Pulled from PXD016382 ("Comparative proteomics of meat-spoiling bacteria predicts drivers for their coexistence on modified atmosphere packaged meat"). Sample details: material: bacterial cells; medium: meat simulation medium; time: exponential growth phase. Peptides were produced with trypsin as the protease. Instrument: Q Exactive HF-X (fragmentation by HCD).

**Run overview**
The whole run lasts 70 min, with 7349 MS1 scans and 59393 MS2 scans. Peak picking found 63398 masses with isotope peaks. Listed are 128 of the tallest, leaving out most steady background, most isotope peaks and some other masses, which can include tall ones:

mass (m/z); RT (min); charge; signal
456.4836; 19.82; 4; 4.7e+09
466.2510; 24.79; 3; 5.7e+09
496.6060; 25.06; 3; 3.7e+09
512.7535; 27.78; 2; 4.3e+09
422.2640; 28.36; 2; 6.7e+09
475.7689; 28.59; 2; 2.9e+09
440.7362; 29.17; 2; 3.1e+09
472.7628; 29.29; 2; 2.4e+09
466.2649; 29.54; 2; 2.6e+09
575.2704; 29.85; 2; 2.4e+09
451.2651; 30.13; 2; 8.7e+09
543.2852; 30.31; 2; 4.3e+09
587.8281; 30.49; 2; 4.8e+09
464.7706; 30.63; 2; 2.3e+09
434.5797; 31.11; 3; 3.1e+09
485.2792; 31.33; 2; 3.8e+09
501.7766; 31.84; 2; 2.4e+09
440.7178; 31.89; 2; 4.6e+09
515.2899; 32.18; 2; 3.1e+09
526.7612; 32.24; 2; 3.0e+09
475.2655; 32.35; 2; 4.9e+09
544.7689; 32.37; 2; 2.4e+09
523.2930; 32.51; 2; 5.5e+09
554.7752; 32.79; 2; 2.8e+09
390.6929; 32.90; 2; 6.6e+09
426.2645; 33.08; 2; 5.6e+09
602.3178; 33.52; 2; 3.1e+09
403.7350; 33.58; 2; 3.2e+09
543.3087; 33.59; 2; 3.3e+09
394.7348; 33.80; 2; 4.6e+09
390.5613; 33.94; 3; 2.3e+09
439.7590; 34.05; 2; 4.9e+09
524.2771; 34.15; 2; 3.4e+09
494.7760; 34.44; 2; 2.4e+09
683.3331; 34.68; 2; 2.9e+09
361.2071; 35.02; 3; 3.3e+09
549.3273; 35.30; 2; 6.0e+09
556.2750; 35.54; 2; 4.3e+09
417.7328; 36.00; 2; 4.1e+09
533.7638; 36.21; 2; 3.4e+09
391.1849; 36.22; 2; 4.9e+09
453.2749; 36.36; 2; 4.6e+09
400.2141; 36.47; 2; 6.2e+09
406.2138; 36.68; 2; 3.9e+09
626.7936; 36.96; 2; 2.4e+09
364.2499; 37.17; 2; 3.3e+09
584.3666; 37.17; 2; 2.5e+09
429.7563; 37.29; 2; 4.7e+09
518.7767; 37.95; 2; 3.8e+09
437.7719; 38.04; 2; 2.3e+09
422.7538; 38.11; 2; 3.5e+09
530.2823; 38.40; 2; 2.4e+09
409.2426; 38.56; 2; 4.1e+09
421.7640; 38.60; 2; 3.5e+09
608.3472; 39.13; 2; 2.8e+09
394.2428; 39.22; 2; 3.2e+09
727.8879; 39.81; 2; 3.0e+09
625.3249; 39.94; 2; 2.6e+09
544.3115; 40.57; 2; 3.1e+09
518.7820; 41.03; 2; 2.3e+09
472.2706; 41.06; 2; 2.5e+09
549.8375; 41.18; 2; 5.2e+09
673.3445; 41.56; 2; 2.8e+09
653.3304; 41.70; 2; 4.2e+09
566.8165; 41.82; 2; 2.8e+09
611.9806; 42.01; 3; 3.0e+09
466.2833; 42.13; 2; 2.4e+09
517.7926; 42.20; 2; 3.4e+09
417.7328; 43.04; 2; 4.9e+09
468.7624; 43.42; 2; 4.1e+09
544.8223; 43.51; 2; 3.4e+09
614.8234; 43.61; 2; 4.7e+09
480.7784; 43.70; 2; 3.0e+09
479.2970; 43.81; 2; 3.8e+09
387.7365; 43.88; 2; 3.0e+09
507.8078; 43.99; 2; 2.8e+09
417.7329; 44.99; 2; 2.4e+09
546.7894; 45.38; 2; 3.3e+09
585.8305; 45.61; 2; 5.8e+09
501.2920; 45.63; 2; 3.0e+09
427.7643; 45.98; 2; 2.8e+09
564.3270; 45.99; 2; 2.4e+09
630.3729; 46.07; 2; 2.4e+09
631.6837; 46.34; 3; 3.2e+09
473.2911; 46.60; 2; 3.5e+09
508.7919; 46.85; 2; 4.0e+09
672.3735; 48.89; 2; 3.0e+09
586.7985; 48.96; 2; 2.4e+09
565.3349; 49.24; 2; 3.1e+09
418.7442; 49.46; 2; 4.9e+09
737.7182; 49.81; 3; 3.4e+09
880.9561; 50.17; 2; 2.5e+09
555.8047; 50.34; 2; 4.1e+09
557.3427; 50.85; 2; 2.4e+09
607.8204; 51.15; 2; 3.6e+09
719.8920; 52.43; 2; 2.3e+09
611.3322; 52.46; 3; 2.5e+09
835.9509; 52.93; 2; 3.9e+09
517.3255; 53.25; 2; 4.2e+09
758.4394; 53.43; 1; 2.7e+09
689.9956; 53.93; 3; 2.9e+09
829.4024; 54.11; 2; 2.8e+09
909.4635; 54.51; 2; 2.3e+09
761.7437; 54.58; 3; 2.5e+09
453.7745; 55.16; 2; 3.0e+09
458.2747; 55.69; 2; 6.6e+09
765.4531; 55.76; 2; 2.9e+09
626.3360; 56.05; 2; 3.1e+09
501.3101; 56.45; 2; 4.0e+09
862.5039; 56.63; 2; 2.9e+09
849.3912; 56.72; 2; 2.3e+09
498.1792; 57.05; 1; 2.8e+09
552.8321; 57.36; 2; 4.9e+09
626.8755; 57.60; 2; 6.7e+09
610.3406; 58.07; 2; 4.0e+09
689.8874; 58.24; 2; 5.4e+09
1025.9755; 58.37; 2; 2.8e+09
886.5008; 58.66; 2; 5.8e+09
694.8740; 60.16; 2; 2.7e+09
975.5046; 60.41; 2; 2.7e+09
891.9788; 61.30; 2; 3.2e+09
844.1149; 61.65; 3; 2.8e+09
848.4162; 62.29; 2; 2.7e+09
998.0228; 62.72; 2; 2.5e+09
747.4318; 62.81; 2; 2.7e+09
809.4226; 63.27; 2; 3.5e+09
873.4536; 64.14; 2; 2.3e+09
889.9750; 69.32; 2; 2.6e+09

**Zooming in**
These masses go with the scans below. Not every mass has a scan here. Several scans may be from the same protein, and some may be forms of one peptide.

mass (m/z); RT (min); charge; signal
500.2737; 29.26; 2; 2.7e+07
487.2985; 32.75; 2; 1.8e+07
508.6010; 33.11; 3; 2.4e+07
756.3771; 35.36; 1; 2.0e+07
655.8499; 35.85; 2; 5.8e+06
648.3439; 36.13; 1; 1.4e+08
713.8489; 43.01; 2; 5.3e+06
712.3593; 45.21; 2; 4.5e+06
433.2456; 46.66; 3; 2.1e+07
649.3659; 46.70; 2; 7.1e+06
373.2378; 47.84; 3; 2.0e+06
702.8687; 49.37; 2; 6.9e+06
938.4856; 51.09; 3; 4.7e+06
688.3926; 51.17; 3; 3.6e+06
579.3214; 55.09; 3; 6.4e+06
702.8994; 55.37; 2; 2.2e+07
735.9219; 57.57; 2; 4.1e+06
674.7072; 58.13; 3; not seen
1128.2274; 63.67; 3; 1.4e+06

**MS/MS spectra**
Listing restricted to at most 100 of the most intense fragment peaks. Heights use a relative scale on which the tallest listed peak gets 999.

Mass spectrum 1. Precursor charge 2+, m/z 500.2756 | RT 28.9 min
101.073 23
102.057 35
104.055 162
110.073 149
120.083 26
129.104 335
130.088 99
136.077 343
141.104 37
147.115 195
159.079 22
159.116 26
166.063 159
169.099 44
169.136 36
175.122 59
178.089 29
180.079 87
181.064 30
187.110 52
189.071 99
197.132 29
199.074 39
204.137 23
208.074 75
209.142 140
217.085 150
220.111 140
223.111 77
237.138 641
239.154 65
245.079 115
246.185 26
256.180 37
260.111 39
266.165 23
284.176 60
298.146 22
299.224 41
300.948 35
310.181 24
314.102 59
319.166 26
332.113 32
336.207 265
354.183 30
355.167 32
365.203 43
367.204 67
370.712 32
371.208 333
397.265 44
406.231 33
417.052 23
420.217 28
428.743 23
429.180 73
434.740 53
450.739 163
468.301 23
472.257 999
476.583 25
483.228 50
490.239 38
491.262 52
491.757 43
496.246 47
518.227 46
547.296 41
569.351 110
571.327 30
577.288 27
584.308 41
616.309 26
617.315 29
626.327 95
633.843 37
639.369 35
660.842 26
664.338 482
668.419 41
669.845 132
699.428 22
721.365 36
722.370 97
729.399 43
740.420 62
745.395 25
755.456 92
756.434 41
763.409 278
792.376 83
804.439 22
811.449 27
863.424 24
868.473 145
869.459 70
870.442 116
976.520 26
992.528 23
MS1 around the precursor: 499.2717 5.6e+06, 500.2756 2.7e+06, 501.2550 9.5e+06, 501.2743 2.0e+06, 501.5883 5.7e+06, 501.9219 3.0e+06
Match: VHVPAEGYK
Probability correct: 0.99
Source protein: ClbS/DfsB family four-helix bundle protein (C122C_0904, A0A9Q3SY35)
Peak identities: 147.115 y1, 310.181 y2, 367.204 y3, 496.246 y4, 664.338 y6, 763.409 y7, 450.739 y8++, 237.138 b2, 336.207 b3, 129.104 y1-H2O, 130.088 y1-NH3, 745.395 y7-H2O, 209.142 a2, 491.757 parent-NH3++, 298.146 int. PAE, 355.167 int. PAEG, 518.227 int. PAEGY, 102.057 imm. E, 110.073 imm. H, 136.077 imm. Y

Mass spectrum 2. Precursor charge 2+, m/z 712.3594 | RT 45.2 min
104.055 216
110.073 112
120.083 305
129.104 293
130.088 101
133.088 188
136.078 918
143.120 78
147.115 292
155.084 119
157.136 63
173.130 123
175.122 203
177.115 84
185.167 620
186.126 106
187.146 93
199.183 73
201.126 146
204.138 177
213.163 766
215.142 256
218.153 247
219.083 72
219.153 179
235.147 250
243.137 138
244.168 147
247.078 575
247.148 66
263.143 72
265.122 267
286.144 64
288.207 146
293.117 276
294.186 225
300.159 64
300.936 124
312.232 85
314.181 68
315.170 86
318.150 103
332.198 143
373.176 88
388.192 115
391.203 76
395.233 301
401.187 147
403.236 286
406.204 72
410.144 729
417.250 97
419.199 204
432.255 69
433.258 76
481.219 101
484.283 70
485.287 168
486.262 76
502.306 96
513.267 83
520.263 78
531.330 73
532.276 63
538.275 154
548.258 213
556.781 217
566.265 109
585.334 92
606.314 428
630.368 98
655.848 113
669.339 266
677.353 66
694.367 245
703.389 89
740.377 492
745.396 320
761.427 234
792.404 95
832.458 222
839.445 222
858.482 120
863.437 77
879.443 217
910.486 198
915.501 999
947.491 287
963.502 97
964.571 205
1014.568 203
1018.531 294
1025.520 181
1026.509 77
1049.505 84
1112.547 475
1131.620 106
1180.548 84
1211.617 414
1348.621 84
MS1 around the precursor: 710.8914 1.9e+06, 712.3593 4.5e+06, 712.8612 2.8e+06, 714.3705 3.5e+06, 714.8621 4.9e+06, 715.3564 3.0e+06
Match: MDYVGIDQVAQGK
Probability correct: 0.99
Source protein: Phosphoribosylformylglycinamidine synthase subunit PurS (purS, A0A9Q3SWM4)
Peak identities: 147.115 y1, 204.138 y2, 332.198 y3, 403.236 y4, 502.306 y5, 630.368 y6, 745.396 y7, 858.482 y8, 915.501 y9, 1014.568 y10, 247.078 b2, 410.144 b3, 129.104 y1-H2O, 130.088 y1-NH3, 186.126 y2-H2O, 315.170 y3-NH3, 219.083 a2, 286.144 int. GID, 104.055 imm. M, 136.078 imm. Y
Likely also present: EYLADAGSVELTR, charge 2, m/z 712.37; its peaks: 175.122 y1, 293.117 b2, 406.204 b3, 761.427 y7, 947.491 y9, 1018.531 y10, 1131.620 y11

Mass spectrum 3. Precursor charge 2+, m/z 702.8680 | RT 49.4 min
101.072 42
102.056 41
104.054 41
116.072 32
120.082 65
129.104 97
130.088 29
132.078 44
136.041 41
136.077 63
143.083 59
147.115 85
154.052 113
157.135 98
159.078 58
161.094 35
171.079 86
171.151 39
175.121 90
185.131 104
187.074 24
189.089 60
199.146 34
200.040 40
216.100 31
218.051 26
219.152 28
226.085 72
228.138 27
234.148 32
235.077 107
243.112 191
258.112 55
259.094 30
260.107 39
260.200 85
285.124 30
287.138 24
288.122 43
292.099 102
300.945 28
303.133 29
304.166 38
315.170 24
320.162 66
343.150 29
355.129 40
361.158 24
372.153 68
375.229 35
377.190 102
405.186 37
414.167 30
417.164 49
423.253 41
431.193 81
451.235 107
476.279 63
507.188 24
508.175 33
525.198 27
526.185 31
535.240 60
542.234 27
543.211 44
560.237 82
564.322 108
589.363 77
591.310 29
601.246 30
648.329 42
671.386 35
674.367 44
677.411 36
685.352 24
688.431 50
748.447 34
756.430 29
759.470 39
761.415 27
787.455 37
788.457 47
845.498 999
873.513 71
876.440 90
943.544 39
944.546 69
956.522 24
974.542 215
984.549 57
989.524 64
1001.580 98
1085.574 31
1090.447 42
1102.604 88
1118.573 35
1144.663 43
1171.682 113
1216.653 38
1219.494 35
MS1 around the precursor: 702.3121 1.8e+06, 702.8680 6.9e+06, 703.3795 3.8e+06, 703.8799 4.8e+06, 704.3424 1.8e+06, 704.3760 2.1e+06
Match: STNQEPALLFER
Probability correct: 0.99
Source protein: DNA polymerase III subunit delta (C122C_1365, A0ABM9V654)
Peak identities: 175.121 y1, 304.166 y2, 451.235 y3, 564.322 y4, 677.411 y5, 748.447 y6, 845.498 y7, 423.253 y7++, 974.542 y8, 1102.604 y9, 1216.653 y10, 189.089 b2, 303.133 b3, 431.193 b4, 560.237 b5, 287.138 y2-NH3, 956.522 y8-H2O, 1085.574 y9-NH3, 171.079 b2-H2O, 285.124 b3-H2O, 414.167 b4-NH3, 543.211 b5-NH3, 161.094 a2, 372.153 int. NQE, 671.386 int. PALLFE, 101.072 imm. Q, 102.056 imm. E, 120.082 imm. F
Likely also present: SM(ox)GIQNAVLTDLK, charge 2, m/z 703.38; its peaks: 147.115 y1, 235.077 b2, 260.200 y2, 292.099 b3, 375.229 y3, 405.186 b4, 476.279 y4, 589.363 y5, 688.431 y6, 759.470 y7, 873.513 y8, 1001.580 y9, 1171.682 y11

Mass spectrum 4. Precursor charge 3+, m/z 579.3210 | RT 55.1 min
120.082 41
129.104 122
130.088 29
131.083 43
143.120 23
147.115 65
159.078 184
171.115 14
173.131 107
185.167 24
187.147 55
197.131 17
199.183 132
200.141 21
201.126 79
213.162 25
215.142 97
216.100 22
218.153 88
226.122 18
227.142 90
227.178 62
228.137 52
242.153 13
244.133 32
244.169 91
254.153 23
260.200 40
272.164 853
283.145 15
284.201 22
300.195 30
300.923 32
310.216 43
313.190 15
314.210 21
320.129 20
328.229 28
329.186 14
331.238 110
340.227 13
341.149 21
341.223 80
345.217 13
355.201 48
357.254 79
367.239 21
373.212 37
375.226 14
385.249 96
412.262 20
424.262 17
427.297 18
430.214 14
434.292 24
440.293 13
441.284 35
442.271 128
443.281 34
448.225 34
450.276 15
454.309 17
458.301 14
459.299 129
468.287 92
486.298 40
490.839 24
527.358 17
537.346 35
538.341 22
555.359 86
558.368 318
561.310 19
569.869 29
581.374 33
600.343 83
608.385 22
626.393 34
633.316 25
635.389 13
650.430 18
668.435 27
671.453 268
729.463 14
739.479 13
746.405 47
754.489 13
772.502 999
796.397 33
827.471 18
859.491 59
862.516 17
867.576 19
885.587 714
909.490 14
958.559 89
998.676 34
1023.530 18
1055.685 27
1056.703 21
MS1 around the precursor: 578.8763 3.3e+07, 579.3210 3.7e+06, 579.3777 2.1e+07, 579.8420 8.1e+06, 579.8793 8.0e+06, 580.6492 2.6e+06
Match: KYIDEFINIPNELK
Probability correct: 0.85
Source protein: ClbS/DfsB family four-helix bundle protein (C122C_0904, A0A9Q3SY35)
Peak identities: 147.115 y1, 260.200 y2, 600.343 y5, 827.471 y7, 796.397 b6, 909.490 b7, 1023.530 b8, 129.104 y1-H2O, 130.088 y1-NH3, 120.082 imm. F
Likely also present: TGIITIVQIAK, charge 2, m/z 578.88; its peaks: 159.078 b2, 218.153 y2, 272.164 b3, 331.238 y3, 385.249 b4, 459.299 y4, 486.298 b5, 558.368 y5, 671.453 y6, 772.502 y7, 885.587 y8, 998.676 y9

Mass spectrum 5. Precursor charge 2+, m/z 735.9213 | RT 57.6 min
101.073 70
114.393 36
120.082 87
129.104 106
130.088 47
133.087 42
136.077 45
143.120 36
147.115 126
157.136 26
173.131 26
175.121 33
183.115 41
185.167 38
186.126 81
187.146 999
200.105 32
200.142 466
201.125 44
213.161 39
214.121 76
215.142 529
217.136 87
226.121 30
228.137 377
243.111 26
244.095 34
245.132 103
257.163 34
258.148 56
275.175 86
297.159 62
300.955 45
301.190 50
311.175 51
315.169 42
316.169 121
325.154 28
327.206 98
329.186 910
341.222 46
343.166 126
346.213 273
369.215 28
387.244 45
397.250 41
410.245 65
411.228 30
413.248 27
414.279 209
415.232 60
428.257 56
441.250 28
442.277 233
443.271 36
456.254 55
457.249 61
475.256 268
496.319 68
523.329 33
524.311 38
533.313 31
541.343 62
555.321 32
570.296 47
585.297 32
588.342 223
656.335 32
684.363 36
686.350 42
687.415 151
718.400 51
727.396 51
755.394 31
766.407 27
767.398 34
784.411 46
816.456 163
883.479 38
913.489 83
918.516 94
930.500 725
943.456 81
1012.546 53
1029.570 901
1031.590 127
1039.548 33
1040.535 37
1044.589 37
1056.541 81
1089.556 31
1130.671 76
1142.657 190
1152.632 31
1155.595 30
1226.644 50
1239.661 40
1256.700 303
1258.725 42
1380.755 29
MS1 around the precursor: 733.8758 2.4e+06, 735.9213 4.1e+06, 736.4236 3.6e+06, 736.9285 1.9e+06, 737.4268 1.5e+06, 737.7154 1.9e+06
Match: TLNIVNEVLEAQK
Probability correct: 0.99
Source protein: D-alanyl-D-alanine carboxypeptidase (C122C_0781, A0A9Q3SXW5)
Peak identities: 147.115 y1, 275.175 y2, 346.213 y3, 475.256 y4, 588.342 y5, 687.415 y6, 816.456 y7, 930.500 y8, 1029.570 y9, 1142.657 y10, 1256.700 y11, 215.142 b2, 329.186 b3, 541.343 b5, 129.104 y1-H2O, 130.088 y1-NH3, 257.163 y2-H2O, 258.148 y2-NH3, 457.249 y4-H2O, 1012.546 y9-NH3, 311.175 b3-H2O, 523.329 b5-H2O, 524.311 b5-NH3, 767.398 b7-NH3, 187.146 a2, 301.190 a3, 185.167 int. IV-CO, 186.126 int. VN-CO, 200.105 int. AQ, 200.142 int. LN-CO, 213.161 int. IV, 214.121 int. VN, 228.137 int. LN, 244.095 int. NE, 325.154 int. VNE-H2O, 327.206 int. NIV, 341.222 int. LNI, 343.166 int. VNE, 441.250 int. NIVN, 456.254 int. IVNE, 101.073 imm. Q

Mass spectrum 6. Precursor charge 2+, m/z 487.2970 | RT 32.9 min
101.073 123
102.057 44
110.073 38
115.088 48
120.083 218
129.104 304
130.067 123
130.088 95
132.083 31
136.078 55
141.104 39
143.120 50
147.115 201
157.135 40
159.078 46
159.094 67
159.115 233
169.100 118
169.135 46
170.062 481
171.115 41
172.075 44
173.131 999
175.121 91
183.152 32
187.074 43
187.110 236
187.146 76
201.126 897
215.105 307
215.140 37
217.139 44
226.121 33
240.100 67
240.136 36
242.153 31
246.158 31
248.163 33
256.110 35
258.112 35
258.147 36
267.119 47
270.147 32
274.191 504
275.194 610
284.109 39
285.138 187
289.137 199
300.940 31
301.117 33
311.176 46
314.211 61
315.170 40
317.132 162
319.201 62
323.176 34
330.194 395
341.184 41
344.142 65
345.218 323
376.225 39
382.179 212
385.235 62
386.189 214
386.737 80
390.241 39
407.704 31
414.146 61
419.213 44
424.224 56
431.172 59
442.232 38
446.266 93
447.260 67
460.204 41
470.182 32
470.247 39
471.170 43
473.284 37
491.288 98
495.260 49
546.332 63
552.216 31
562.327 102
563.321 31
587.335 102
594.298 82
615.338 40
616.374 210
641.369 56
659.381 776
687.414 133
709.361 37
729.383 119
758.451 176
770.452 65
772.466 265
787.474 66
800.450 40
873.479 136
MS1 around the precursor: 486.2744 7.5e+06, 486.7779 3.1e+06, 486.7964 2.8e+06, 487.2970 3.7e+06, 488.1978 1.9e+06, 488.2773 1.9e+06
Match: TVLPATATAK as its M+1 isotope
Probability correct: 0.90
Peak identities: 147.115 y1, 319.201 y3, 390.241 y4, 491.288 y5, 562.327 y6, 659.381 y7, 330.194 y7++, 772.466 y8, 386.737 y8++, 201.126 b2, 314.211 b3, 129.104 y1-H2O, 130.088 y1-NH3, 641.369 y7-H2O, 173.131 a2, 270.147 int. PAT, 341.184 int. PATA, 442.232 int. PATAT
Likely also present: VDAAGLTPTK, charge 2, m/z 486.78; its peaks: 215.105 b2, 248.163 y2, 345.218 y3, 446.266 y4, 616.374 y6, 687.414 y7, 758.451 y8, 873.479 y9

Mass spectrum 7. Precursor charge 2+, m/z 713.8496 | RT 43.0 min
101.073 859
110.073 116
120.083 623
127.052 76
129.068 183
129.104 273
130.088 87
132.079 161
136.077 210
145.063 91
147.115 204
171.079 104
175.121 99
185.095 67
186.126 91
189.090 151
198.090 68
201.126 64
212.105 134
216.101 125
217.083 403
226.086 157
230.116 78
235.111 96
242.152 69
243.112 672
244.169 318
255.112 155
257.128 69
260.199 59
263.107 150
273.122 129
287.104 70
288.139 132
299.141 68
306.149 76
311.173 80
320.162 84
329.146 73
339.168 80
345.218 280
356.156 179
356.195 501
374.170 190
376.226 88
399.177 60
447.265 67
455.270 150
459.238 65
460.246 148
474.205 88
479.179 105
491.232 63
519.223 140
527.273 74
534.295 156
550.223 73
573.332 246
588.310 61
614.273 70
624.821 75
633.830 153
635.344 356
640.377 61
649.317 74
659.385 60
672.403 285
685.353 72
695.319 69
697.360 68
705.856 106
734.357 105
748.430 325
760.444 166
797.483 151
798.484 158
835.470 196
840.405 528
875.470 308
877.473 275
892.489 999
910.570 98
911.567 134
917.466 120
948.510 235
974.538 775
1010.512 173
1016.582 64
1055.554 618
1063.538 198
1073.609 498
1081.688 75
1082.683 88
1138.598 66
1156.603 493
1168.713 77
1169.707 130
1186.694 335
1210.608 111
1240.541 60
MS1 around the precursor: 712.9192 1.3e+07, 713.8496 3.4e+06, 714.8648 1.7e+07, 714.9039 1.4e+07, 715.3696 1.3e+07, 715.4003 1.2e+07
Match: TDFDAELTSAGTAK
Probability correct: 0.75
Peak identities: 147.115 y1, 376.226 y4, 447.265 y5, 534.295 y6, 635.344 y7, 748.430 y8, 877.473 y9, 948.510 y10, 1063.538 y11, 1210.608 y12, 217.083 b2, 479.179 b4, 550.223 b5, 129.104 y1-H2O, 130.088 y1-NH3, 201.126 y2-NH3, 189.090 a2, 120.083 imm. F

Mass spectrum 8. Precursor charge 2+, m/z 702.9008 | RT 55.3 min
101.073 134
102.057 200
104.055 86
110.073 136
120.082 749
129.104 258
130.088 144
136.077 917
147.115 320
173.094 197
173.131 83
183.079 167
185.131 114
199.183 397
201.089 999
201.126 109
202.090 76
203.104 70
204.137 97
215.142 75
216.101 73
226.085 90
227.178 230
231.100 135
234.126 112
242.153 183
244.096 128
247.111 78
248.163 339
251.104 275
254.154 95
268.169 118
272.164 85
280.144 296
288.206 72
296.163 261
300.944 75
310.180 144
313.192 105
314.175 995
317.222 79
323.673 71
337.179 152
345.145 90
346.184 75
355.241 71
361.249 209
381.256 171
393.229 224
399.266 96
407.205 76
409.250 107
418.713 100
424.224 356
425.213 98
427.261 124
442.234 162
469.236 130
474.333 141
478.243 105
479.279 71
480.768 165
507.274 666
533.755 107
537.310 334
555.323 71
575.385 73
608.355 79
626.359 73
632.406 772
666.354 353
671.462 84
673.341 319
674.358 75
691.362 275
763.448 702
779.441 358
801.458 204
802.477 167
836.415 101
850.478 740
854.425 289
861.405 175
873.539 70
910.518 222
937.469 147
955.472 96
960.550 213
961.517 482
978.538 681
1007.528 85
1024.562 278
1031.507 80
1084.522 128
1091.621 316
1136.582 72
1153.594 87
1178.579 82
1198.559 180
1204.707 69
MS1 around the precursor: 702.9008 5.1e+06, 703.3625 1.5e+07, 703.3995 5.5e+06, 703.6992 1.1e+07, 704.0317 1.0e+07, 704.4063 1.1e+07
Match: EALIQAIEINYK
Probability correct: 0.99
Source protein: ClbS/DfsB family four-helix bundle protein (C122C_0904, A0A9Q3SY35)
Peak identities: 147.115 y1, 310.180 y2, 424.224 y3, 537.310 y4, 666.354 y5, 779.441 y6, 850.478 y7, 978.538 y8, 1091.621 y9, 1204.707 y10, 201.089 b2, 314.175 b3, 427.261 b4, 555.323 b5, 626.359 b6, 129.104 y1-H2O, 130.088 y1-NH3, 961.517 y8-NH3, 480.768 y8-H2O++, 183.079 b2-H2O, 296.163 b3-H2O, 409.250 b4-H2O, 102.057 a1, 173.094 a2, 399.266 a4, 185.131 int. AL, 199.183 int. LI-CO, 227.178 int. LI, 242.153 int. IQ, 313.192 int. IQA, 355.241 int. LIQ, 442.234 int. QAIE, 101.073 imm. Q, 136.077 imm. Y, 202.090 b2 isotope

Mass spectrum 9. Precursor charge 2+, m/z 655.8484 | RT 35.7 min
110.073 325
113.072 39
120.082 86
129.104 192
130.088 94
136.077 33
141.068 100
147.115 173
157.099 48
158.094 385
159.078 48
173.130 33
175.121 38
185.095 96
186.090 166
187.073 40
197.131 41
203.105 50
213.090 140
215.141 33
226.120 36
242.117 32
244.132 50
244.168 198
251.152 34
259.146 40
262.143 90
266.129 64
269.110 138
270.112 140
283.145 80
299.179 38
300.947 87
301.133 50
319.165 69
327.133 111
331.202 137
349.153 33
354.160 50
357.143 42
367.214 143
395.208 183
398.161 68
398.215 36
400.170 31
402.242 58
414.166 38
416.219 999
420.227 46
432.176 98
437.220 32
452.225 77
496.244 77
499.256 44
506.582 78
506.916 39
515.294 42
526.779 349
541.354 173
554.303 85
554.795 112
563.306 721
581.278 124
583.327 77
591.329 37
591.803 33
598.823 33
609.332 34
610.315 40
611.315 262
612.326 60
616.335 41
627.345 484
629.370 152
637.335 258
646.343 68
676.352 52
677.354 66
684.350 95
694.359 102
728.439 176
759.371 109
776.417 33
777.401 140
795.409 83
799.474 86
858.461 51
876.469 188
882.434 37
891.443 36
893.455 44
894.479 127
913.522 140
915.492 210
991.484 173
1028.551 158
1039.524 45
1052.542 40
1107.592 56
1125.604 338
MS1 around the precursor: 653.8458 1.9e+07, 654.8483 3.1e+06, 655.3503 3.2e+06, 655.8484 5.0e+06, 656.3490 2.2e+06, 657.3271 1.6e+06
Match: NAPDNAVNLASPK
Probability correct: 0.99
Source protein: D-alanyl-D-alanine carboxypeptidase (C122C_0781, A0A9Q3SXW5)
Peak identities: 147.115 y1, 244.168 y2, 331.202 y3, 402.242 y4, 629.370 y6, 728.439 y7, 799.474 y8, 913.522 y9, 1028.551 y10, 1125.604 y11, 563.306 y11++, 598.823 y12++, 186.090 b2, 283.145 b3, 129.104 y1-H2O, 130.088 y1-NH3, 1107.592 y11-H2O, 554.303 y11-H2O++, 554.795 y11-NH3++, 891.443 b9-H2O, 158.094 a2, 327.133 int. PDN
Likely also present: SGLHGEITVPGDK, charge 2, m/z 655.34; its peaks: 262.143 y2, 319.165 y3, 395.208 b4, 416.219 y4, 581.278 b6, 616.335 y6, 694.359 b7, 795.409 b8, 894.479 b9, 915.492 y9

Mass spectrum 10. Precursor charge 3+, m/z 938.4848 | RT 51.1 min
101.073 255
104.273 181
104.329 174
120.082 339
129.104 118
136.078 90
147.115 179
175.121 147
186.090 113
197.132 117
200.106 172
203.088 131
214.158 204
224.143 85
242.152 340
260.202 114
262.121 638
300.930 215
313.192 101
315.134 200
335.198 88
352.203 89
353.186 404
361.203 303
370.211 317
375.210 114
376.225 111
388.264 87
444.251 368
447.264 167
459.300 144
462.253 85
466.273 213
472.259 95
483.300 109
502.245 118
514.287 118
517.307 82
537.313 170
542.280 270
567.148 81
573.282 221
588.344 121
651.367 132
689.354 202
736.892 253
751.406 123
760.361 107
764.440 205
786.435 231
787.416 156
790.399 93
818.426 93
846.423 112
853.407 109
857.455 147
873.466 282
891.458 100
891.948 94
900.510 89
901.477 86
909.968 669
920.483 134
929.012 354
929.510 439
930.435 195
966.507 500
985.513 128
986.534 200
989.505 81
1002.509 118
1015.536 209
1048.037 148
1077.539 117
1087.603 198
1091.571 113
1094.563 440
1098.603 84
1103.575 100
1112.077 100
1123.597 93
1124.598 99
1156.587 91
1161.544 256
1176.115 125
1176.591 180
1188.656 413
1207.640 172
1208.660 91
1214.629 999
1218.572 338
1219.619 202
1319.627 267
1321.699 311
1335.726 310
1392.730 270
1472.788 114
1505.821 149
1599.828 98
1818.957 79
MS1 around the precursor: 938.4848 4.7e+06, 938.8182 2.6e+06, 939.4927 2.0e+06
Match: FNLSGAQYLPTSDDSDKSVQLVATQK as its M+1 isotope
Probability correct: 0.90
Source protein: D-alanyl-D-alanine carboxypeptidase (C122C_0781, A0A9Q3SXW5)
Peak identities: 147.115 y1, 376.225 y3, 447.264 y4, 1818.957 y17, 909.968 y17++, 966.507 y18++, 1048.037 y19++, 1112.077 y20++, 1176.115 y22++, 1219.619 y23++, 262.121 b2, 375.210 b3, 1091.571 b10, 129.104 y1-H2O, 1103.575 y20-NH3++, 502.245 b5-NH3, 573.282 b6-NH3, 101.073 imm. Q, 120.082 imm. F, 136.078 imm. Y

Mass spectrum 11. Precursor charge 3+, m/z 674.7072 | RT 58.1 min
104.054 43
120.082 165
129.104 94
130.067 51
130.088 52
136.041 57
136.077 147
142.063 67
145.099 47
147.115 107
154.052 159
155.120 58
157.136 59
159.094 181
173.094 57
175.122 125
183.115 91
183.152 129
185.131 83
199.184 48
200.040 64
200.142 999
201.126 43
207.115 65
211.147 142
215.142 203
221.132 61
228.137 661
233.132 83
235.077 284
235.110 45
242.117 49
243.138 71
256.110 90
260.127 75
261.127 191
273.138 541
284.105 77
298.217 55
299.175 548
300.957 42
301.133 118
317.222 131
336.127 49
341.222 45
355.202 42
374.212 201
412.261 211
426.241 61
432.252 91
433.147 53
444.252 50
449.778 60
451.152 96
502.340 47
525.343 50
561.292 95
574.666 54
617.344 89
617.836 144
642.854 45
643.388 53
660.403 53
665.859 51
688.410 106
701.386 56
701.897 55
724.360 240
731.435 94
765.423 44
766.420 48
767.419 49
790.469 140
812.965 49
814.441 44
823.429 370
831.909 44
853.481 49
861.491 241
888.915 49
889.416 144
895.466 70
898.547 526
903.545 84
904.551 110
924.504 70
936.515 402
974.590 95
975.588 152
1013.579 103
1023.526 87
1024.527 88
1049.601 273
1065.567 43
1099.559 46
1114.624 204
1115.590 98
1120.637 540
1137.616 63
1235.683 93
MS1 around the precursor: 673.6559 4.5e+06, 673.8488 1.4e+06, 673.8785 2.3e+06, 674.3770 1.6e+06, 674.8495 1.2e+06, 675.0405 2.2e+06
Match: NWPYLINPNHLTIEGLK
Probability correct: 0.90
Source protein: D-alanyl-D-alanine carboxypeptidase (C122C_0781, A0A9Q3SXW5)
Peak identities: 147.115 y1, 317.222 y3, 660.403 y6, 1235.683 y11, 731.435 y13++, 812.965 y14++, 861.491 y15++, 574.666 y15+++, 301.133 b2, 129.104 y1-H2O, 130.088 y1-NH3, 284.105 b2-NH3, 273.138 a2, 136.077 imm. Y, 159.094 imm. W
Likely also present: TGTIAIFINQIR, charge 2, m/z 673.90; its peaks: 175.122 y1, 260.127 b3, 444.252 b5, 790.469 y6, 974.590 y8

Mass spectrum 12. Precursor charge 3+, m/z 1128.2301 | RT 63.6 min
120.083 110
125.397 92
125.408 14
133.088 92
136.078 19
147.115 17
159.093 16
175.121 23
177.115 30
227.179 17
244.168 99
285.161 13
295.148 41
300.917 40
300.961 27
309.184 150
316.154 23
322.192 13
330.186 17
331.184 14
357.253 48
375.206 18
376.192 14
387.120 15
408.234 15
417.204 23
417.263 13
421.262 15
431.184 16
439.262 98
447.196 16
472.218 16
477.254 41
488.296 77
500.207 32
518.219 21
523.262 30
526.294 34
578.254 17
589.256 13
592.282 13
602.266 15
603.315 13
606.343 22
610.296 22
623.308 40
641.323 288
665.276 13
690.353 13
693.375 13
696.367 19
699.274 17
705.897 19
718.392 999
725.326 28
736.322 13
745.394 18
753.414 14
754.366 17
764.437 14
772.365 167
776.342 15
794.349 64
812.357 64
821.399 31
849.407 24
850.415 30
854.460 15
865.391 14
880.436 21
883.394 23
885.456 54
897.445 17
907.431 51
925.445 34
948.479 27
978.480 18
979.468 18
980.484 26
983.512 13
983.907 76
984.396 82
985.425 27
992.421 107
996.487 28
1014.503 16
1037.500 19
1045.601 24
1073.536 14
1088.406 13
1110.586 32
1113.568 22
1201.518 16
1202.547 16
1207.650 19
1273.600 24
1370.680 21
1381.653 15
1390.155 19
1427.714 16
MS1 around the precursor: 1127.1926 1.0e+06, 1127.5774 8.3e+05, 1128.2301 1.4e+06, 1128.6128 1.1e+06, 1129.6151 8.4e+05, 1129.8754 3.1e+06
Match: not identified

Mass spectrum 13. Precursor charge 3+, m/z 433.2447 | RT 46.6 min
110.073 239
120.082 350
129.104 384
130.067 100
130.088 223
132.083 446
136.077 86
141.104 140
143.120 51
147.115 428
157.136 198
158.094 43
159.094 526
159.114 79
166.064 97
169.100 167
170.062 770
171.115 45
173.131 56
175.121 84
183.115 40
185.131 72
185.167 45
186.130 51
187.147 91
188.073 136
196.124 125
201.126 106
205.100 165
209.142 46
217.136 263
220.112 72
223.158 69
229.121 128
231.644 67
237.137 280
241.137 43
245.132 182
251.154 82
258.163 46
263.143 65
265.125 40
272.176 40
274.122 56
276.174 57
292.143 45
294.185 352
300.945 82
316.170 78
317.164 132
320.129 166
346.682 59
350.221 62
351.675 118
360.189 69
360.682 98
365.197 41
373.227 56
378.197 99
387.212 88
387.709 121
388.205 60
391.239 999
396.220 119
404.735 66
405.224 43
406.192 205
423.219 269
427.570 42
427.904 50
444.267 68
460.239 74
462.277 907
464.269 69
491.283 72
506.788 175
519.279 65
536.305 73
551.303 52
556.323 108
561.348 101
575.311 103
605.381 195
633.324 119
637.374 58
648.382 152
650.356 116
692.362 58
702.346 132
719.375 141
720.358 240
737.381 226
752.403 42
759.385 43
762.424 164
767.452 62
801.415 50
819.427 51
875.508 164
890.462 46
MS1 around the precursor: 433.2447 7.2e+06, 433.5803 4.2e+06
Match: WVHINSVAPFK
Probability correct: 0.99
Source protein: ClbS/DfsB family four-helix bundle protein (C122C_0904, A0A9Q3SY35)
Peak identities: 147.115 y1, 294.185 y2, 391.239 y3, 196.124 y3++, 462.277 y4, 231.644 y4++, 561.348 y5, 648.382 y6, 762.424 y7, 875.508 y8, 506.788 y9++, 556.323 y10++, 423.219 b3, 536.305 b4, 737.381 b6, 129.104 y1-H2O, 130.088 y1-NH3, 276.174 y2-H2O, 373.227 y3-H2O, 444.267 y4-H2O, 633.324 b5-NH3, 317.164 b5-NH3++, 719.375 b6-H2O, 720.358 b6-NH3, 360.189 b6-H2O++, 360.682 b6-NH3++, 819.427 b7-NH3, 890.462 b8-NH3, 258.163 a2, 427.570 parent-NH3+++, 141.104 int. AP-CO, 143.120 int. VA-CO, 169.100 int. AP, 171.115 int. VA, 209.142 int. VH-CO, 217.136 int. PF-CO, 223.158 int. HI-CO, 237.137 int. VH, 245.132 int. PF, 251.154 int. HI, 316.170 int. APF, 350.221 int. VHI, 365.197 int. HIN, 464.269 int. VHIN, 110.073 imm. H, 120.082 imm. F, 159.094 imm. W, 427.904 parent-NH3+++ isotope

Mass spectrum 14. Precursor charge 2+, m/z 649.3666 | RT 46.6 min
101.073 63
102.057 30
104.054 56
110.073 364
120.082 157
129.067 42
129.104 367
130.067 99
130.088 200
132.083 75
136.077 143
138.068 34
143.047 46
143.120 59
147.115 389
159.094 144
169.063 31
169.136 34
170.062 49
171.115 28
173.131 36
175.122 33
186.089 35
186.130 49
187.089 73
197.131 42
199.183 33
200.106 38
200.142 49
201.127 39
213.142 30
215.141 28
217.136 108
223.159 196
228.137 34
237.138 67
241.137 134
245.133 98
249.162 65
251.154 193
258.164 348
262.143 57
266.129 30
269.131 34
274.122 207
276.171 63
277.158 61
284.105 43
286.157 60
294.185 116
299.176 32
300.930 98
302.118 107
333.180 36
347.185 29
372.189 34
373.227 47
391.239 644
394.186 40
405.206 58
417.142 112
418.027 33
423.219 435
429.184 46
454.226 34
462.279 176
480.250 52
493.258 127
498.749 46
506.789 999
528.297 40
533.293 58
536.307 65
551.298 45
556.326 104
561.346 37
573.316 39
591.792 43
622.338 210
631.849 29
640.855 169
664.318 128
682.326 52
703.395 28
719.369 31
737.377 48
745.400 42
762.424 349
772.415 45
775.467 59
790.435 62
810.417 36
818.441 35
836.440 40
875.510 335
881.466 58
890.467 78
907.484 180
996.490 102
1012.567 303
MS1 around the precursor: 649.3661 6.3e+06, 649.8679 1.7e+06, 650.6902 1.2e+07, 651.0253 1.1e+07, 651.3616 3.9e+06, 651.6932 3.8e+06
Same neutral mass as scan 13, in a different charge state and at about the same time. The peaks in common include that scan's y2, y3, y4, y5, y7, y8, y9++ and y10++.
Match: WVHINSVAPFK
Probability correct: 0.99
Source protein: ClbS/DfsB family four-helix bundle protein (C122C_0904, A0A9Q3SY35)
Peak identities: 147.115 y1, 294.185 y2, 391.239 y3, 462.279 y4, 561.346 y5, 762.424 y7, 875.510 y8, 1012.567 y9, 506.789 y9++, 556.326 y10++, 286.157 b2, 423.219 b3, 536.307 b4, 737.377 b6, 907.484 b8, 129.104 y1-H2O, 130.088 y1-NH3, 277.158 y2-NH3, 373.227 y3-H2O, 745.400 y7-NH3, 405.206 b3-H2O, 719.369 b6-H2O, 818.441 b7-H2O, 890.467 b8-NH3, 258.164 a2, 640.855 parent-NH3++, 143.120 int. VA-CO, 171.115 int. VA, 200.142 int. IN-CO, 217.136 int. PF-CO, 223.159 int. HI-CO, 228.137 int. IN, 237.138 int. VH, 245.133 int. PF, 251.154 int. HI, 110.073 imm. H, 120.082 imm. F, 159.094 imm. W

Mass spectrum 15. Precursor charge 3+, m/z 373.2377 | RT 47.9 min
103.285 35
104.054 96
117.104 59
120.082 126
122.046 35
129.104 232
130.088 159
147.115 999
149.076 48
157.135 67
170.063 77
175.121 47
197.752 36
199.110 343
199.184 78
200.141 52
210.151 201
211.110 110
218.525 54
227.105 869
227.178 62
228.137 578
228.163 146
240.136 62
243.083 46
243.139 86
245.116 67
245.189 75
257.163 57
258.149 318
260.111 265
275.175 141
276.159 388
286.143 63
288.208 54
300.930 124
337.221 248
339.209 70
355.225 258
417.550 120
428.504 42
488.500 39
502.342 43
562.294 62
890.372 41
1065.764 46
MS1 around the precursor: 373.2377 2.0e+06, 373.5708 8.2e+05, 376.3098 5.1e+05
Match: unknown

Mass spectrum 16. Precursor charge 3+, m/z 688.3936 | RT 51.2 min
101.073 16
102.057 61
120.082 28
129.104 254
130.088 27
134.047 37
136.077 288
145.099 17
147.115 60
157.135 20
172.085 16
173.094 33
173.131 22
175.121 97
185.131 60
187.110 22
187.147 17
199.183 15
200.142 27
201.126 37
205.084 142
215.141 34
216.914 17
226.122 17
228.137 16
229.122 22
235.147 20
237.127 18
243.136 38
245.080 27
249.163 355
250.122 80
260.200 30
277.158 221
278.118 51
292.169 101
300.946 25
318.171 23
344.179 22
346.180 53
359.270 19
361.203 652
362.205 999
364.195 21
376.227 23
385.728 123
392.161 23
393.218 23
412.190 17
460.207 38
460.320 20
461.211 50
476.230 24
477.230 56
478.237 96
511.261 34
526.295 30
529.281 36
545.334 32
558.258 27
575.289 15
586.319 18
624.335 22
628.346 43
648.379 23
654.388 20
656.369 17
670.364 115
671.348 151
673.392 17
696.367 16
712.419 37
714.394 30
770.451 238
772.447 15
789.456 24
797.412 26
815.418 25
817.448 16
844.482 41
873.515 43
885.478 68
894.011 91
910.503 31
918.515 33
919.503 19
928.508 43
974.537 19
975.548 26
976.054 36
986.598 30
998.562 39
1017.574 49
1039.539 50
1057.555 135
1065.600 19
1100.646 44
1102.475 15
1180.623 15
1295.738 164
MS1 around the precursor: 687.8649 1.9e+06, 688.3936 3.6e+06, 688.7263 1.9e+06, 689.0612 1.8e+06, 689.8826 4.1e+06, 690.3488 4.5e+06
Match: IYVTYKPSILDPQGEVIK
Probability correct: 0.99
Source protein: Phosphoribosylformylglycinamidine synthase subunit PurS (purS, A0A9Q3SWM4)
Peak identities: 147.115 y1, 260.200 y2, 359.270 y3, 545.334 y5, 673.392 y6, 770.451 y7, 385.728 y7++, 885.478 y8, 998.562 y9, 1295.738 y12, 712.419 y13++, 844.482 y15++, 894.011 y16++, 975.548 y17++, 277.158 b2, 376.227 b3, 129.104 y1-H2O, 130.088 y1-NH3, 656.369 y6-NH3, 249.163 a2, 393.218 int. TYK, 412.190 int. PQGE, 526.295 int. PSILD, 101.073 imm. Q, 102.057 imm. E, 136.077 imm. Y, 976.054 y17++ isotope
Likely also present: NYNLNEAVTLVK, charge 2, m/z 689.38; its peaks: 278.118 b2, 392.161 b3, 460.320 y4, 873.515 y8, 986.598 y9, 1100.646 y10

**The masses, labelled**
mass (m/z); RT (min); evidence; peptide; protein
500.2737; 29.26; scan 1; VHVPAEGYK; ClbS/DfsB family four-helix bundle protein (A0A9Q3SY35)
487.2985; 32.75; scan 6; TVLPATATAK as its M+1 isotope; -
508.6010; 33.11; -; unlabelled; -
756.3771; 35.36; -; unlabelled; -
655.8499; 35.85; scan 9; NAPDNAVNLASPK; D-alanyl-D-alanine carboxypeptidase (A0A9Q3SXW5)
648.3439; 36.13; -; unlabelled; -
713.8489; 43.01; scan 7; TDFDAELTSAGTAK (uncertain); -
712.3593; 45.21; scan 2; MDYVGIDQVAQGK; purS
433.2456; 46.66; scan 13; WVHINSVAPFK; ClbS/DfsB family four-helix bundle protein (A0A9Q3SY35)
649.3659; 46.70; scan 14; WVHINSVAPFK; ClbS/DfsB family four-helix bundle protein (A0A9Q3SY35)
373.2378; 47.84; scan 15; unlabelled; -
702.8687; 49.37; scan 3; STNQEPALLFER; DNA polymerase III subunit delta (A0ABM9V654)
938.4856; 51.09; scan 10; FNLSGAQYLPTSDDSDKSVQLVATQK as its M+1 isotope; D-alanyl-D-alanine carboxypeptidase (A0A9Q3SXW5)
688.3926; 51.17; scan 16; IYVTYKPSILDPQGEVIK; purS
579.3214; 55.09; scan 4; KYIDEFINIPNELK; ClbS/DfsB family four-helix bundle protein (A0A9Q3SY35)
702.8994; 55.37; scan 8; EALIQAIEINYK; ClbS/DfsB family four-helix bundle protein (A0A9Q3SY35)
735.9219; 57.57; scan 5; TLNIVNEVLEAQK; D-alanyl-D-alanine carboxypeptidase (A0A9Q3SXW5)
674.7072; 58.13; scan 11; NWPYLINPNHLTIEGLK; D-alanyl-D-alanine carboxypeptidase (A0A9Q3SXW5)
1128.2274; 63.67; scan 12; unlabelled; -

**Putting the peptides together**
- Scans 1, 4, 8, 13 and 14: 4 peptides of ClbS/DfsB family four-helix bundle protein (C122C_0904, A0A9Q3SY35). These scans cover residues 8-33, 71-79 and 145-155 of its 172 residues.
- Scans 2 and 16: 2 peptides of Phosphoribosylformylglycinamidine synthase subunit PurS (purS, A0A9Q3SWM4). These scans cover residues 6-23 and 29-41 of its 88 residues.
- Scans 5, 9, 10 and 11: 4 peptides of D-alanyl-D-alanine carboxypeptidase (C122C_0781, A0A9Q3SXW5). These scans cover residues 183-195, 239-255, 298-310 and 379-404 of its 420 residues.